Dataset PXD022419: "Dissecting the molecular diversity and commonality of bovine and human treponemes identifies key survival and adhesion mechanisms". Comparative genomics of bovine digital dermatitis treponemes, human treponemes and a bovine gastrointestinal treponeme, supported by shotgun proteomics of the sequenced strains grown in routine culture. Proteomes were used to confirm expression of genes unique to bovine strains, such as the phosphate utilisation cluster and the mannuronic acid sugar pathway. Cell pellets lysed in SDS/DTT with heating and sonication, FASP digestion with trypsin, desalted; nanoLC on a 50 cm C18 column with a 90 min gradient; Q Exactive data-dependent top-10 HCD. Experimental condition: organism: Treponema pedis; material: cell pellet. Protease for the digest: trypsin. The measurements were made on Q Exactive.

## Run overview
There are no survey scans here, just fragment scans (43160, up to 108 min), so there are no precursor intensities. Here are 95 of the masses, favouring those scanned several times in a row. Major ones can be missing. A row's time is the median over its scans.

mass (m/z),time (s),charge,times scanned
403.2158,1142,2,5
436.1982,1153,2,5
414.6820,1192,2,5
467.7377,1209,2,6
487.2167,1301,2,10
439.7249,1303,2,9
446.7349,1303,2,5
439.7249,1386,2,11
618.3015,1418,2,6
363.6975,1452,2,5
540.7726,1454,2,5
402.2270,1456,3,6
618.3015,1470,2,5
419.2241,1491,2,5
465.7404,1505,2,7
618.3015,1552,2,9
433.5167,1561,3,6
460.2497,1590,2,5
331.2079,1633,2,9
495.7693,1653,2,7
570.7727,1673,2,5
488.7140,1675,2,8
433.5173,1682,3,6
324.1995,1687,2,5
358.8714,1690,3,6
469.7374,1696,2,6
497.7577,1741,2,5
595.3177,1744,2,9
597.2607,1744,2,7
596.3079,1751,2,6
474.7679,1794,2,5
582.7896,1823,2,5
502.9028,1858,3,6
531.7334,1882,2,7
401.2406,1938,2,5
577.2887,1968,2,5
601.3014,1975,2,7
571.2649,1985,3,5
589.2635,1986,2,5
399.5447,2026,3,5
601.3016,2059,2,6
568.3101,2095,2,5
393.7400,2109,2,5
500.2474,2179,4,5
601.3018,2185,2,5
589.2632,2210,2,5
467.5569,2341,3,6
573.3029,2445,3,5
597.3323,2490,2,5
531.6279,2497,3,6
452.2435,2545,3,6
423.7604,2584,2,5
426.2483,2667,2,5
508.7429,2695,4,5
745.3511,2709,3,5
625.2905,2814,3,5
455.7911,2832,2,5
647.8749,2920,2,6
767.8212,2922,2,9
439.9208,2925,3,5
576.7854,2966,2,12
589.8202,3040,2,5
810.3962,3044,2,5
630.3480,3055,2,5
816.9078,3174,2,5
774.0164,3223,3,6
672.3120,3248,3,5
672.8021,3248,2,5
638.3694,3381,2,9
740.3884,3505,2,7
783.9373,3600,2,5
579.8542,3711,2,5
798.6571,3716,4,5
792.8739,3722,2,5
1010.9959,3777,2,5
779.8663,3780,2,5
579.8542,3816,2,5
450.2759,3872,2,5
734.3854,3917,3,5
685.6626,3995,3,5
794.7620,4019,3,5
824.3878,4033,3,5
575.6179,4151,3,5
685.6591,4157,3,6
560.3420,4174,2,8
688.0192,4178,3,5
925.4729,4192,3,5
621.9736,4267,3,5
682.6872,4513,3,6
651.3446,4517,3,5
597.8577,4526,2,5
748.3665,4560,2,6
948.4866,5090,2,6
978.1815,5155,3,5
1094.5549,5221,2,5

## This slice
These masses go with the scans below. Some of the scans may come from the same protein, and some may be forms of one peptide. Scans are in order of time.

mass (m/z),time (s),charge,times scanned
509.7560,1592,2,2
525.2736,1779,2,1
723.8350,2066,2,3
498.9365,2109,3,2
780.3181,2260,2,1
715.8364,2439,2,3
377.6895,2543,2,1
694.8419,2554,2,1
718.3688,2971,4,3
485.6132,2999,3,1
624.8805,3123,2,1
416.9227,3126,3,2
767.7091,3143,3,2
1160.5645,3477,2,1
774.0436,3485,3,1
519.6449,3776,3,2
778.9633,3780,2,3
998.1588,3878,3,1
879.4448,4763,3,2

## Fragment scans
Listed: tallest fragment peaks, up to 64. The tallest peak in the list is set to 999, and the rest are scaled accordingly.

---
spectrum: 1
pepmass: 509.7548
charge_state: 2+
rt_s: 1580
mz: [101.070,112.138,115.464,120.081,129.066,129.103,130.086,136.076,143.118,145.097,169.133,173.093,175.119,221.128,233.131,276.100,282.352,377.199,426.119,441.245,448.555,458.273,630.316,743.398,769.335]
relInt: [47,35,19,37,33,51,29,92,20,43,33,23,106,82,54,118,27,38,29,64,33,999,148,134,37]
Possible identities: {"GAM[+15.9949]LGDPSVR": "very strong"}
Assigned peaks:
101.070,a2
129.066,b2
175.119,y1
276.100,b3
441.245,y4-NH3
458.273,y4
630.316,y6
743.398,y7

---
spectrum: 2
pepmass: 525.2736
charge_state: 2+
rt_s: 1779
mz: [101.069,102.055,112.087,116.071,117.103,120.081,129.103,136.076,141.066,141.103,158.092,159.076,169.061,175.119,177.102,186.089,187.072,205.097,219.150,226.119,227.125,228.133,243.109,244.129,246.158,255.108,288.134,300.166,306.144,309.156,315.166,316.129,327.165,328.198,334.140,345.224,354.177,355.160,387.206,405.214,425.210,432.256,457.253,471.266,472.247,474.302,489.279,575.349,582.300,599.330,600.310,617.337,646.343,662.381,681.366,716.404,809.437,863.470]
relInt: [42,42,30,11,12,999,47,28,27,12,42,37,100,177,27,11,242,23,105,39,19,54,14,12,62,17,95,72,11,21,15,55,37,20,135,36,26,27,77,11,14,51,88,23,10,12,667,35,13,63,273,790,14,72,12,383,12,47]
Possible identities: {"EGFVQGSVAR": "very strong"}
Assigned peaks:
102.055,a1
112.087,immonium R-NH3
120.081,immonium F
158.092,y1-NH3
159.076,a2
169.061,b2-H2O
175.119,y1
177.102,int. GF-CO
186.089,int. QG
187.072,b2
205.097,int. GF
226.119,int. GSV-H2O
228.133,int. VQ
244.129,int. GSV
246.158,y2
300.166,y6-H2O 2+
306.144,a3
315.166,int. GSVA
316.129,b3-H2O
328.198,y3-NH3
334.140,b3
345.224,y3
432.256,y4
471.266,y5-H2O
472.247,y5-NH3
489.279,y5
599.330,y6-H2O
600.310,y6-NH3
617.337,y6
716.404,y7
863.470,y8

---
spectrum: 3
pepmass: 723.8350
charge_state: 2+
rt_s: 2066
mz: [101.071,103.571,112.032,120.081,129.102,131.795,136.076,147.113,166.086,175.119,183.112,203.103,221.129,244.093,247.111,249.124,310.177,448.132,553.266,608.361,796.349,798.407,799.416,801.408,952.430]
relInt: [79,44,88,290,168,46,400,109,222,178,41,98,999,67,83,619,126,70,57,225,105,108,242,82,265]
Possible identities: {"TFVM[+15.9949]GVNENEYK": "very strong"}
Assigned peaks:
120.081,immonium F
129.102,y1-H2O
136.076,immonium Y
147.113,y1
221.129,a2
244.093,int. NE
247.111,int. VM[+15.9949]
249.124,b2
310.177,y2
553.266,y4
796.349,y6
952.430,y8

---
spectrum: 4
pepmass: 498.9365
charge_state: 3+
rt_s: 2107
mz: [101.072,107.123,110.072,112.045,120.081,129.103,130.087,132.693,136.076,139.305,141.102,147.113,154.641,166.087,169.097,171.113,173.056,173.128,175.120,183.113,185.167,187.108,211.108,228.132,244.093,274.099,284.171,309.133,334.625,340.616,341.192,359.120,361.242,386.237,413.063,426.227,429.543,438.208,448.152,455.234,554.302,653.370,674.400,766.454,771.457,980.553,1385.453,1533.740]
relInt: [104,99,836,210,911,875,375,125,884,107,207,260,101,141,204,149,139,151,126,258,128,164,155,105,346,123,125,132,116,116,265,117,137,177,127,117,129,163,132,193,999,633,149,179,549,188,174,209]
Possible identities: {"IGTDGADVLVVNGHK": "very strong"}
Assigned peaks:
110.072,immonium H
129.103,y1-H2O
130.087,y1-NH3
147.113,y1
171.113,b2
244.093,int. DGA
284.171,y2
341.192,y3
359.120,int. DGAD
438.208,y4-NH3
455.234,y4
554.302,y5
653.370,y6
766.454,y7
980.553,y9

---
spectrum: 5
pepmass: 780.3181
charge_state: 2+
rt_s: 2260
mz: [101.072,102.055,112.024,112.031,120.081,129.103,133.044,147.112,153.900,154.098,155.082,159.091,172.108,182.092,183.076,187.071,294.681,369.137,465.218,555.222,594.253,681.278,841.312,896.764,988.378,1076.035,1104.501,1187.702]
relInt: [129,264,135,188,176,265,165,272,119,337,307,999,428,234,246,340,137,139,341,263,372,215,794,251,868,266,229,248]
Possible identities: {"QAGEWFC[+57.0215]SEC[+57.0215]GTK": "very strong"}
Assigned peaks:
101.072,a1
102.055,immonium E
120.081,immonium F
129.103,y1-H2O
133.044,immonium C(cam)
147.112,y1
159.091,immonium W
172.108,a2
182.092,b2-H2O
183.076,b2-NH3
187.071,int. GE
369.137,b4-NH3
465.218,y4
555.222,b5-NH3
594.253,y5
681.278,y6
841.312,y7
988.378,y8

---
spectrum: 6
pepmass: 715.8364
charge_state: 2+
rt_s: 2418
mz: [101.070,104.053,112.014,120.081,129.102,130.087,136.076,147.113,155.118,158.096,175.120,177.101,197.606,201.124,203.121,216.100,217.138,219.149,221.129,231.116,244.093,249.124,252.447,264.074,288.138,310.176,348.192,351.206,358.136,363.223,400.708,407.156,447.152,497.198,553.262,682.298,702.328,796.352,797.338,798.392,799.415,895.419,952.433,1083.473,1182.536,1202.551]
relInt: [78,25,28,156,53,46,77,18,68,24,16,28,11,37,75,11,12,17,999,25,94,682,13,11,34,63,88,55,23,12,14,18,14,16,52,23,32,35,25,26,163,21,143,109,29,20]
Against scan 3, the neutral mass is about 16.00 Da lighter. Recurring here: that scan's b2, y1, y2, y4, y6 and y8.
Possible identities: {"TFVMGVNENEYK": "very strong"}
Assigned peaks:
104.053,immonium M
120.081,immonium F
129.102,y1-H2O
130.087,y1-NH3
136.076,immonium Y
147.113,y1
216.100,int. NE-CO
221.129,a2
231.116,b2-H2O
244.093,int. NE
249.124,b2
288.138,int. VMG
310.176,y2
348.192,b3
358.136,int. NEN
407.156,int. NEY
553.262,y4
682.298,y5
796.352,y6
895.419,y7
952.433,y8
1083.473,y9
1182.536,y10

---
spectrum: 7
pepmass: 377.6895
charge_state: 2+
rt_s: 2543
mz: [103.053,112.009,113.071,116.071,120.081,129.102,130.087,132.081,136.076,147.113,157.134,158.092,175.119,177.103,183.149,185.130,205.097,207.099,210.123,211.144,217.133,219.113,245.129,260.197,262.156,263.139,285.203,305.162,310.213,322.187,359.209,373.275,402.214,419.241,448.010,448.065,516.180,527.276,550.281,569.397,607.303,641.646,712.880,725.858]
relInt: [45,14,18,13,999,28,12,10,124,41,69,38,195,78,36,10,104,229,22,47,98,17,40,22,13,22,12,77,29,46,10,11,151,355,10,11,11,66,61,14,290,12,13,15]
Possible identities: no reliable match

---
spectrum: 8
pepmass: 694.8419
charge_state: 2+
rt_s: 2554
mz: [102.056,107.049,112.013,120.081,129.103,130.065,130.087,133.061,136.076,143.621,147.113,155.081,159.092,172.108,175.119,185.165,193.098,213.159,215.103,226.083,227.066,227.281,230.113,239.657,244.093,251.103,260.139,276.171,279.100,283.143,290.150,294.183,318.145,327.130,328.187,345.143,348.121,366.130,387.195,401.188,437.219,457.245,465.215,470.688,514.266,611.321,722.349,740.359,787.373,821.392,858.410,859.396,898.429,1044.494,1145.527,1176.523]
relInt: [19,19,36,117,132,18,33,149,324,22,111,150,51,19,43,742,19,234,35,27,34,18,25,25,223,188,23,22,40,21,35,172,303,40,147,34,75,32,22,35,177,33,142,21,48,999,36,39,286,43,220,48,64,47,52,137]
Possible identities: {"IVDYSAEPGYFK": "very strong"}
Assigned peaks:
102.056,immonium E
120.081,immonium F
129.103,y1-H2O
130.087,y1-NH3
136.076,immonium Y
147.113,y1
155.081,int. PG
185.165,a2
213.159,b2
215.103,int. VD
251.103,int. YS
276.171,y2-H2O
279.100,int. DY
294.183,y2
318.145,int. PGY
328.187,b3
348.121,int. DYS-H2O
366.130,int. DYS
457.245,y3
465.215,int. PGYF
514.266,y4
611.321,y5
722.349,y6-H2O
740.359,y6
898.429,y8
1176.523,y10
Probably mixed in: DQTWAGYYTQR/2 at m/z 694.82, with y1 175.119, b2 244.093, b3 345.143, y6 787.373, y7 858.410, y8 1044.494

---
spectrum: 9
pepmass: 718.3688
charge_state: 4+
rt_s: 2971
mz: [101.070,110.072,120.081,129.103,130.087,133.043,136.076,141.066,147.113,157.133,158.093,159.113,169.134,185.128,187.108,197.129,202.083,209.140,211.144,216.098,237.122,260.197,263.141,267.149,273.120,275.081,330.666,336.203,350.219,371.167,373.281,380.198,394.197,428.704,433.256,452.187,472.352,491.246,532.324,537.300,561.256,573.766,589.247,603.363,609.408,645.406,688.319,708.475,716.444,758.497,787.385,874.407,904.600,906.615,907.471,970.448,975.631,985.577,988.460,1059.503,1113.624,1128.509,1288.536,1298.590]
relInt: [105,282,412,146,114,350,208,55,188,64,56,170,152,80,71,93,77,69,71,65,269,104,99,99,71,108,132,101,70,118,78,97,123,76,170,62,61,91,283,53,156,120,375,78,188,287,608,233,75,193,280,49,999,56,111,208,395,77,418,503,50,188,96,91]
Possible identities: {"ANEHHVVSNASC[+57.0215]TTNC[+57.0215]LAPVVHVLLK": "very strong"}
Assigned peaks:
110.072,immonium H
129.103,y1-H2O
130.087,y1-NH3
133.043,immonium C(cam)
147.113,y1
157.133,int. LA-CO
158.093,a2
159.113,int. VS-CO
169.134,int. PV-CO
185.128,int. LA
187.108,int. VS
197.129,int. PV
202.083,int. SN
216.098,int. TN
260.197,y2
273.120,int. SNA
275.081,int. NC[+57.0215]
336.203,int. HVV
350.219,int. HVL
373.281,y3
394.197,b7 2+
428.704,b8-H2O 2+
433.256,int. PVVH
452.187,b4
472.352,y4
532.324,int. PVVHV
561.256,a5
573.766,b11 2+
589.247,b5
609.408,y5
645.406,int. PVVHVL
688.319,b6
708.475,y6
787.385,b7
874.407,b8
904.600,y8
970.448,b9-H2O
975.631,y9
988.460,b9
1059.503,b10
1128.509,b11-H2O
1288.536,b12-H2O

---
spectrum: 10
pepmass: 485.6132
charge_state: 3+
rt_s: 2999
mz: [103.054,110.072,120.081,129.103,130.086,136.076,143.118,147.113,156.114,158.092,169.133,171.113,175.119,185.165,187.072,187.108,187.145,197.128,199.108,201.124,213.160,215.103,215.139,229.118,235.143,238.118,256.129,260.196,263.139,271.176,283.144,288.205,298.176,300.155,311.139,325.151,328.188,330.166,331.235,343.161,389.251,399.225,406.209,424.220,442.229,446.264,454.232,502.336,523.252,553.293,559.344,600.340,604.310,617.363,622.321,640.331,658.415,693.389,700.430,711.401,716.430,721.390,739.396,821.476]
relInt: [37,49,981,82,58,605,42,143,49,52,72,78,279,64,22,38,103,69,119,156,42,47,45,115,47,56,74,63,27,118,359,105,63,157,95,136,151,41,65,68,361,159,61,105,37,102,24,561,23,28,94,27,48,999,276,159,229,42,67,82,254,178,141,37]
Possible identities: {"VPTPTGSVVDLTIR": "very strong"}
Assigned peaks:
158.092,y1-NH3
169.133,a2
171.113,int. PT-CO
175.119,y1
187.108,int. SV
187.145,int. LT-CO
197.128,b2
199.108,int. PT
201.124,int. DL-CO
215.103,int. VD
215.139,int. LT
229.118,int. DL
238.118,int. PTG-H2O
256.129,int. PTG
271.176,y2-NH3
288.205,y2
298.176,b3
300.155,int. TPT
328.188,int. VDL
330.166,int. DLT
343.161,int. PTGS
389.251,y3
442.229,int. PTGSV
454.232,int. PTPTG
502.336,y4
553.293,b6
600.340,y5-NH3
617.363,y5
622.321,b7-H2O
640.331,b7
711.401,a8
716.430,y6
721.390,b8-H2O
739.396,b8
Probably mixed in: FYVIDAIK/2 at m/z 484.78, with y1 147.113, y2 260.196, b2 311.139, y3 331.235, y4 446.264, y5 559.344, y6 658.415, y7 821.476

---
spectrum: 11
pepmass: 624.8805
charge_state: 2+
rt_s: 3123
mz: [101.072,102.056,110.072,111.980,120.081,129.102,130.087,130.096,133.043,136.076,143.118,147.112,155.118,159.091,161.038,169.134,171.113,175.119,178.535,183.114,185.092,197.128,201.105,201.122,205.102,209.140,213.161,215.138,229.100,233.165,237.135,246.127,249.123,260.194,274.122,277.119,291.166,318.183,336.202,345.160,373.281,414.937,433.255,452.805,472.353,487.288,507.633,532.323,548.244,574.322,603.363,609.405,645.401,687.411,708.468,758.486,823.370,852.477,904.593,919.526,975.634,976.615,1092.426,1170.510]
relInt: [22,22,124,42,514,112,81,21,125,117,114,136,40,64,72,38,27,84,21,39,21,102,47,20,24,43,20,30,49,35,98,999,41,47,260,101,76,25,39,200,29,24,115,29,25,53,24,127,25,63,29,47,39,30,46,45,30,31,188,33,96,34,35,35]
Possible identities: {"C[+57.0215]LAPVVHVILK": "weak", "C[+57.0215]LAPVVHVLLK": "weak"}
Leucine and isoleucine cannot be told apart here.
Assigned peaks (first sequence):
110.072,immonium H
129.102,y1-H2O
130.087,y1-NH3
133.043,a1
147.112,y1
169.134,int. PV-CO
197.128,int. PV
209.140,int. VH-CO
213.161,int. VI
237.135,int. VH
246.127,a2
260.194,y2
274.122,b2
336.202,int. VVH
345.160,b3
373.281,y3
433.255,int. PVVH
452.805,y8 2+
472.353,y4
532.323,int. PVVHV
609.405,y5
708.468,y6
904.593,y8
975.634,y9

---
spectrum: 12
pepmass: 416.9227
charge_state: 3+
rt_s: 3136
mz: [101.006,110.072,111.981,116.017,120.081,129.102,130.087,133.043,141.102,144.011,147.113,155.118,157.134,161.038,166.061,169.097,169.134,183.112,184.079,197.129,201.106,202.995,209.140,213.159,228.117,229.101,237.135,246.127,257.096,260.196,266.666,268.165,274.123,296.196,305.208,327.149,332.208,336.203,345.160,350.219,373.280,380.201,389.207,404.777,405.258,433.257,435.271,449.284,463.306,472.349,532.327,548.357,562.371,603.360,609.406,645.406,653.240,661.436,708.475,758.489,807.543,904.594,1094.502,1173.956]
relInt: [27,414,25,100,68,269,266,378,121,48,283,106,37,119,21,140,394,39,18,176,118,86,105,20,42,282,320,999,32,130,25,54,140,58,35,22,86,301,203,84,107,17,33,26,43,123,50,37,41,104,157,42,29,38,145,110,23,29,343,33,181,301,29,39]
Possible identities: {"C[+57.0215]LAPVVHVILK": "weak", "C[+57.0215]LAPVVHVLLK": "weak"}
Leucine and isoleucine cannot be told apart here.
Assigned peaks (first sequence):
110.072,immonium H
129.102,y1-H2O
130.087,y1-NH3
133.043,a1
141.102,int. AP-CO
147.113,y1
169.097,int. AP
169.134,int. PV-CO
197.129,int. PV
209.140,int. VH-CO
213.159,int. VI
237.135,int. VH
246.127,a2
260.196,y2
268.165,int. APV
274.123,b2
296.196,int. PVV
305.208,y5 2+
327.149,b3-H2O
336.203,int. VVH
345.160,b3
350.219,int. HVI
373.280,y3
380.201,b7-H2O 2+
389.207,b7 2+
433.257,int. PVVH
435.271,int. VVHV
449.284,int. VHVI
463.306,int. HVIL
472.349,y4
532.327,int. PVVHV
609.406,y5
645.406,int. PVVHVI
708.475,y6
807.543,y7
904.594,y8

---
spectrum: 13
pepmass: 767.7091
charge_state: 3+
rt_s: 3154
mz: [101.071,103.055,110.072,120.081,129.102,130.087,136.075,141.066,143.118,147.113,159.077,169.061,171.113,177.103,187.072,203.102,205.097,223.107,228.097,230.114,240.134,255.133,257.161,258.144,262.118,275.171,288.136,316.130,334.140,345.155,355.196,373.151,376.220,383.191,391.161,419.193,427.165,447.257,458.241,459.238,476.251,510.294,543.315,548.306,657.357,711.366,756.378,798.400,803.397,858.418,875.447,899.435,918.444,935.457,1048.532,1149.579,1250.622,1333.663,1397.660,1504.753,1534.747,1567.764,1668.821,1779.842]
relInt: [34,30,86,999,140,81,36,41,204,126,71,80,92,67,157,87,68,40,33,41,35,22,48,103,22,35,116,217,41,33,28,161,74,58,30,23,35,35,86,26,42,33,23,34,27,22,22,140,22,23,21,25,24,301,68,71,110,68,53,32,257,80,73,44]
Possible identities: {"EGFGIETGLM[+15.9949]TTIHSYTATQK": "very strong"}
Assigned peaks:
101.071,immonium Q
110.072,immonium H
120.081,immonium F
129.102,y1-H2O
130.087,y1-NH3
136.075,immonium Y
143.118,int. GI-CO
147.113,y1
159.077,a2
169.061,b2-H2O
171.113,int. GI
177.103,int. GF-CO
187.072,b2
203.102,int. TT
205.097,int. GF
230.114,int. TQ
257.161,y2-H2O
258.144,y2-NH3
262.118,int. GFG
275.171,y2
316.130,b3-H2O
334.140,b3
373.151,b4-H2O
376.220,y3
391.161,b4
419.193,int. TGLM[+15.9949]
447.257,y4
548.306,y5
711.366,y6
798.400,y7
899.435,y16 2+
918.444,y8-NH3
935.457,y8
1048.532,y9
1149.579,y10
1250.622,y11
1397.660,y12
1567.764,y14
1668.821,y15
1779.842,y16-H2O

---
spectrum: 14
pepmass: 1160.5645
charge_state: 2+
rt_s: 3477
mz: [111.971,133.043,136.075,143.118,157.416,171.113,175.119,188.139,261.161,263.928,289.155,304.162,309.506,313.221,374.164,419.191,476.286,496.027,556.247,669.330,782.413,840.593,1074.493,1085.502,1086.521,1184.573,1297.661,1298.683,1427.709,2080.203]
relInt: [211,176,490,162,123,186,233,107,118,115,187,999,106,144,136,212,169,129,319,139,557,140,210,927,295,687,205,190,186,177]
Possible identities: {"GILGYC[+57.0215]TEEIVSTDIIHDER": "very strong"}
Assigned peaks:
133.043,immonium C(cam)
136.075,immonium Y
143.118,a2
171.113,b2
175.119,y1
304.162,y2
419.191,y3
556.247,y4
669.330,y5
782.413,y6
1085.502,y9
1184.573,y10
1297.661,y11

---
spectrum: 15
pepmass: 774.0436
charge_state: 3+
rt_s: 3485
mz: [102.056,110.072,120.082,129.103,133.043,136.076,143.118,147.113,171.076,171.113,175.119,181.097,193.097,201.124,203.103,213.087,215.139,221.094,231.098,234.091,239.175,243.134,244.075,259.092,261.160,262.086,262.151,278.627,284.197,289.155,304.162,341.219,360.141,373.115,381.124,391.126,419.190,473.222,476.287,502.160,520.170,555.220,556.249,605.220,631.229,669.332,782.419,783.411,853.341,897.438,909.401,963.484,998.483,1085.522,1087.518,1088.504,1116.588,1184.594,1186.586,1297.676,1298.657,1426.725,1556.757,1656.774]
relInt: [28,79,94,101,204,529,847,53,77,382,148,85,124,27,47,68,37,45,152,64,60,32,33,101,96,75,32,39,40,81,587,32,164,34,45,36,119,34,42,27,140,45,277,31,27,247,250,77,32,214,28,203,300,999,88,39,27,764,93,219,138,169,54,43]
Same neutral mass as scan 14, at another charge and at about the same time. The peaks in common include scan 14's y2, y3, y4, y5, y6, y9, y10 and y11.
Possible identities: {"GILGYC[+57.0215]TEEIVSTDIIHDER": "very strong"}
Assigned peaks:
102.056,immonium E
110.072,immonium H
133.043,immonium C(cam)
136.076,immonium Y
143.118,a2
171.113,b2
175.119,y1
193.097,int. GY-CO
203.103,int. TE-CO
213.087,int. TE-H2O
215.139,int. EI-CO
221.094,int. GY
231.098,int. TE
234.091,int. C[+57.0215]T-CO
243.134,int. EI
244.075,int. C[+57.0215]T-H2O
259.092,int. EE
262.086,int. C[+57.0215]T
278.627,y4 2+
284.197,b3
304.162,y2
341.219,b4
360.141,int. TEE
381.124,int. GYC[+57.0215]
391.126,int. C[+57.0215]TE
419.190,y3
473.222,int. TEEI
520.170,int. C[+57.0215]TEE
556.249,y4
669.332,y5
782.419,y6
897.438,y7
998.483,y8
1085.522,y9
1184.594,y10
1297.676,y11
1426.725,y12

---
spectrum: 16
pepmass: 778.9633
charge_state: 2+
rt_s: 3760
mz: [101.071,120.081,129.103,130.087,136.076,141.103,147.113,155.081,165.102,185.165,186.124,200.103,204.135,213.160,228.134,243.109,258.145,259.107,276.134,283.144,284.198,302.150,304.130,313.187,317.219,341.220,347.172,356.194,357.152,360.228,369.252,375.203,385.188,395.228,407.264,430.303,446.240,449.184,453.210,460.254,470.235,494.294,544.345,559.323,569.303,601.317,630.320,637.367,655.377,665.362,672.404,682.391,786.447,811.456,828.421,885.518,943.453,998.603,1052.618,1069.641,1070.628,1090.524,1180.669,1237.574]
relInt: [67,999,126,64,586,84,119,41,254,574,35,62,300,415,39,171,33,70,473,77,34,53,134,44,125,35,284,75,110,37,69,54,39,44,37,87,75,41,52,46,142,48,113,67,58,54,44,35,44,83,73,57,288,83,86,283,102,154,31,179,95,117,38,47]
Possible identities: {"LVFQALVNQNLLGK": "very strong"}
Assigned peaks:
101.071,immonium Q
120.081,immonium F
129.103,y1-H2O
130.087,y1-NH3
147.113,y1
185.165,a2
186.124,y2-H2O
200.103,int. QA
204.135,y2
213.160,b2
228.134,int. NL
243.109,int. NQ
276.134,int. FQ
284.198,int. ALV
313.187,int. QAL
317.219,y3
341.220,int. NLL
347.172,int. FQA
356.194,int. QNL
357.152,int. NQN
360.228,b3
375.203,int. VFQ
430.303,y4
446.240,int. VFQA
460.254,int. FQAL
470.235,int. NQNL
544.345,y5
559.323,b5
655.377,b6-NH3
672.404,b6
786.447,y7
885.518,b8
998.603,y9
1052.618,y10-NH3
1069.641,y10
1180.669,y11-NH3
Probably mixed in: GTYFFDYGNSFLK/2 at m/z 779.87, with y3 407.264, y4 494.294, y6 665.362, y7 828.421, y8 943.453, y9 1090.524

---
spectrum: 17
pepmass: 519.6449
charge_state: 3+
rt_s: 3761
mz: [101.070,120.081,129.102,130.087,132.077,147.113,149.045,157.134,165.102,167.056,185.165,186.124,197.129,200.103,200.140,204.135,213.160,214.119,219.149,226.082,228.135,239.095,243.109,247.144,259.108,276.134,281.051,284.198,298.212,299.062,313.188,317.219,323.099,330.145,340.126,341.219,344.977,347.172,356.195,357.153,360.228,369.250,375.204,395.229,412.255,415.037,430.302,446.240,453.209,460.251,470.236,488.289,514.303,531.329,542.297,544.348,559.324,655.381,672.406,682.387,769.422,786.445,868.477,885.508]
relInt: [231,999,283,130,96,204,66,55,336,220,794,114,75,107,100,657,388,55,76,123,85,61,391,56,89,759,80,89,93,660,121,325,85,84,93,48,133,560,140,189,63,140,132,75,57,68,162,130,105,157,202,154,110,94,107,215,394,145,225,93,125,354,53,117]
Same neutral mass as scan 16, in a different charge state and at about the same time. Shared peaks include that scan's b5, b6, y1, y2, y3, y4, y5 and y7.
Possible identities: {"LVFQALVNQNLLGK": "very strong"}
Assigned peaks:
101.070,immonium Q
120.081,immonium F
129.102,y1-H2O
130.087,y1-NH3
147.113,y1
185.165,a2
186.124,y2-H2O
200.103,int. QA
200.140,int. NL-CO
204.135,y2
213.160,b2
214.119,int. VN
219.149,int. VF-CO
228.135,int. NL
243.109,int. NQ
247.144,int. VF
276.134,int. FQ
284.198,int. ALV
313.188,int. QAL
317.219,y3
341.219,int. NLL
347.172,int. FQA
356.195,int. QNL
357.153,int. NQN
360.228,b3
375.204,int. VFQ
412.255,int. QALV
430.302,y4
446.240,int. VFQA
470.236,int. NQNL
488.289,b4
531.329,a5
542.297,b5-NH3
544.348,y5
559.324,b5
655.381,b6-NH3
672.406,b6
769.422,y7-NH3
786.445,y7

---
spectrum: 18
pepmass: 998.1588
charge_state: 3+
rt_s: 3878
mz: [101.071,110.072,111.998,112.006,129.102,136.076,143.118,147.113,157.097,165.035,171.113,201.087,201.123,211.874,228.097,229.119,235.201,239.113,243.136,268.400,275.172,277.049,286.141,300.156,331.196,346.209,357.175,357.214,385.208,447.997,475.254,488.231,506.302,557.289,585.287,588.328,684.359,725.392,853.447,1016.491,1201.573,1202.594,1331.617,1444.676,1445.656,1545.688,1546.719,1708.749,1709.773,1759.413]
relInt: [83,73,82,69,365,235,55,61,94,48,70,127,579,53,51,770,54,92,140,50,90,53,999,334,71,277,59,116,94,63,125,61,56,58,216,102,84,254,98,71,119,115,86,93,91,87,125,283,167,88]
Possible identities: {"DLGVEAVIESTGIYTNENAYQHIEAGAK": "very strong"}
Assigned peaks:
101.071,immonium Q
110.072,immonium H
129.102,y1-H2O
136.076,immonium Y
143.118,int. LG-CO
147.113,y1
157.097,int. GV
171.113,int. LG
201.087,int. EA
201.123,a2
229.119,b2
243.136,int. IE
275.172,y3
286.141,b3
300.156,int. VEA
346.209,y4
357.175,int. GVEA
357.214,a4
385.208,b4
475.254,y5
557.289,a6
585.287,b6
588.328,y6
684.359,b7
725.392,y7
853.447,y8
1201.573,y11
1444.676,y13

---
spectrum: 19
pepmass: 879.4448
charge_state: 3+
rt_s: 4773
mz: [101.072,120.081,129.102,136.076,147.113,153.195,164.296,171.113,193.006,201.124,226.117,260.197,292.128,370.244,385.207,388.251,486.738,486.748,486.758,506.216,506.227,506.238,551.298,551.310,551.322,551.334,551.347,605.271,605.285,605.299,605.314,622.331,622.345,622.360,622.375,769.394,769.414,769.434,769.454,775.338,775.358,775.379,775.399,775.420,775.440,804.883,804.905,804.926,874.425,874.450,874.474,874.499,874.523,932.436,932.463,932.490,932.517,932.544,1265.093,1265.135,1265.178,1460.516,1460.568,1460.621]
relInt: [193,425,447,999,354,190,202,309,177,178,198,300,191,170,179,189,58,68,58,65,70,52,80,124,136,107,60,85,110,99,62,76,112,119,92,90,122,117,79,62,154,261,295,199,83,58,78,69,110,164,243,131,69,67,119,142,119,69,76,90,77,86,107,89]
Possible identities: {"DKFDVVAVVDLSTDAEYFAYQLK": "very strong"}
Assigned peaks:
101.072,immonium Q
120.081,immonium F
129.102,y1-H2O
136.076,immonium Y
147.113,y1
226.117,b2-H2O
260.197,y2
370.244,y3-H2O
385.207,int. DVVA
388.251,y3
506.227,b4
551.322,y4
605.299,b5
622.360,y5
769.434,y6
775.399,b7
874.474,b8
932.490,y7

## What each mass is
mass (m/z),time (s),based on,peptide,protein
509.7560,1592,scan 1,GAM[+15.9949]LGDPSVR,SPFH domain-containing protein (S6A2A9)
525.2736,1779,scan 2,EGFVQGSVAR,SPFH domain-containing protein (S6A2A9)
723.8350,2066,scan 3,TFVM[+15.9949]GVNENEYK,a variant or close relative of gap
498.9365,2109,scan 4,IGTDGADVLVVNGHK,a variant or close relative of gap
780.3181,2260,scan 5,QAGEWFC[+57.0215]SEC[+57.0215]GTK,SPFH domain-containing protein (S6A2A9)
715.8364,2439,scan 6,TFVMGVNENEYK,a variant or close relative of gap
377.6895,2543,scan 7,unassigned,-
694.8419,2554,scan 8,IVDYSAEPGYFK,SPFH domain-containing protein (S6A2A9)
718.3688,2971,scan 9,ANEHHVVSNASC[+57.0215]TTNC[+57.0215]LAPVVHVLLK,a variant or close relative of gap
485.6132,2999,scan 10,VPTPTGSVVDLTIR,a variant or close relative of gap
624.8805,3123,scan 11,C[+57.0215]LAPVVHVILK (I or L uncertain),gap
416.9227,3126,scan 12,C[+57.0215]LAPVVHVILK (I or L uncertain),gap
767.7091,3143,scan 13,EGFGIETGLM[+15.9949]TTIHSYTATQK,a variant or close relative of gap
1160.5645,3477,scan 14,GILGYC[+57.0215]TEEIVSTDIIHDER,a variant or close relative of gap
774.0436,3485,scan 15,GILGYC[+57.0215]TEEIVSTDIIHDER,a variant or close relative of gap
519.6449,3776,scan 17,LVFQALVNQNLLGK,a variant or close relative of gap
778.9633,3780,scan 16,LVFQALVNQNLLGK,a variant or close relative of gap
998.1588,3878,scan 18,DLGVEAVIESTGIYTNENAYQHIEAGAK,a variant or close relative of gap
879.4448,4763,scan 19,DKFDVVAVVDLSTDAEYFAYQLK,a variant or close relative of gap

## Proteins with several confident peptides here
- Scans 1, 2, 5 and 8: 4 peptides of SPFH domain-containing protein (TPE_0013, S6A2A9, Treponema pedis). These scans cover residues 78-89, 271-290 and 345-357 of its 398 residues.
- Scans 3, 4, 6, 9, 10, 11, 12, 13, 14, 15, 16, 17, 18 and 19: 10 peptides of Glyceraldehyde-3-phosphate dehydrogenase (gap, A0AAE6IUK1, Treponema phagedenis) or of its close relatives.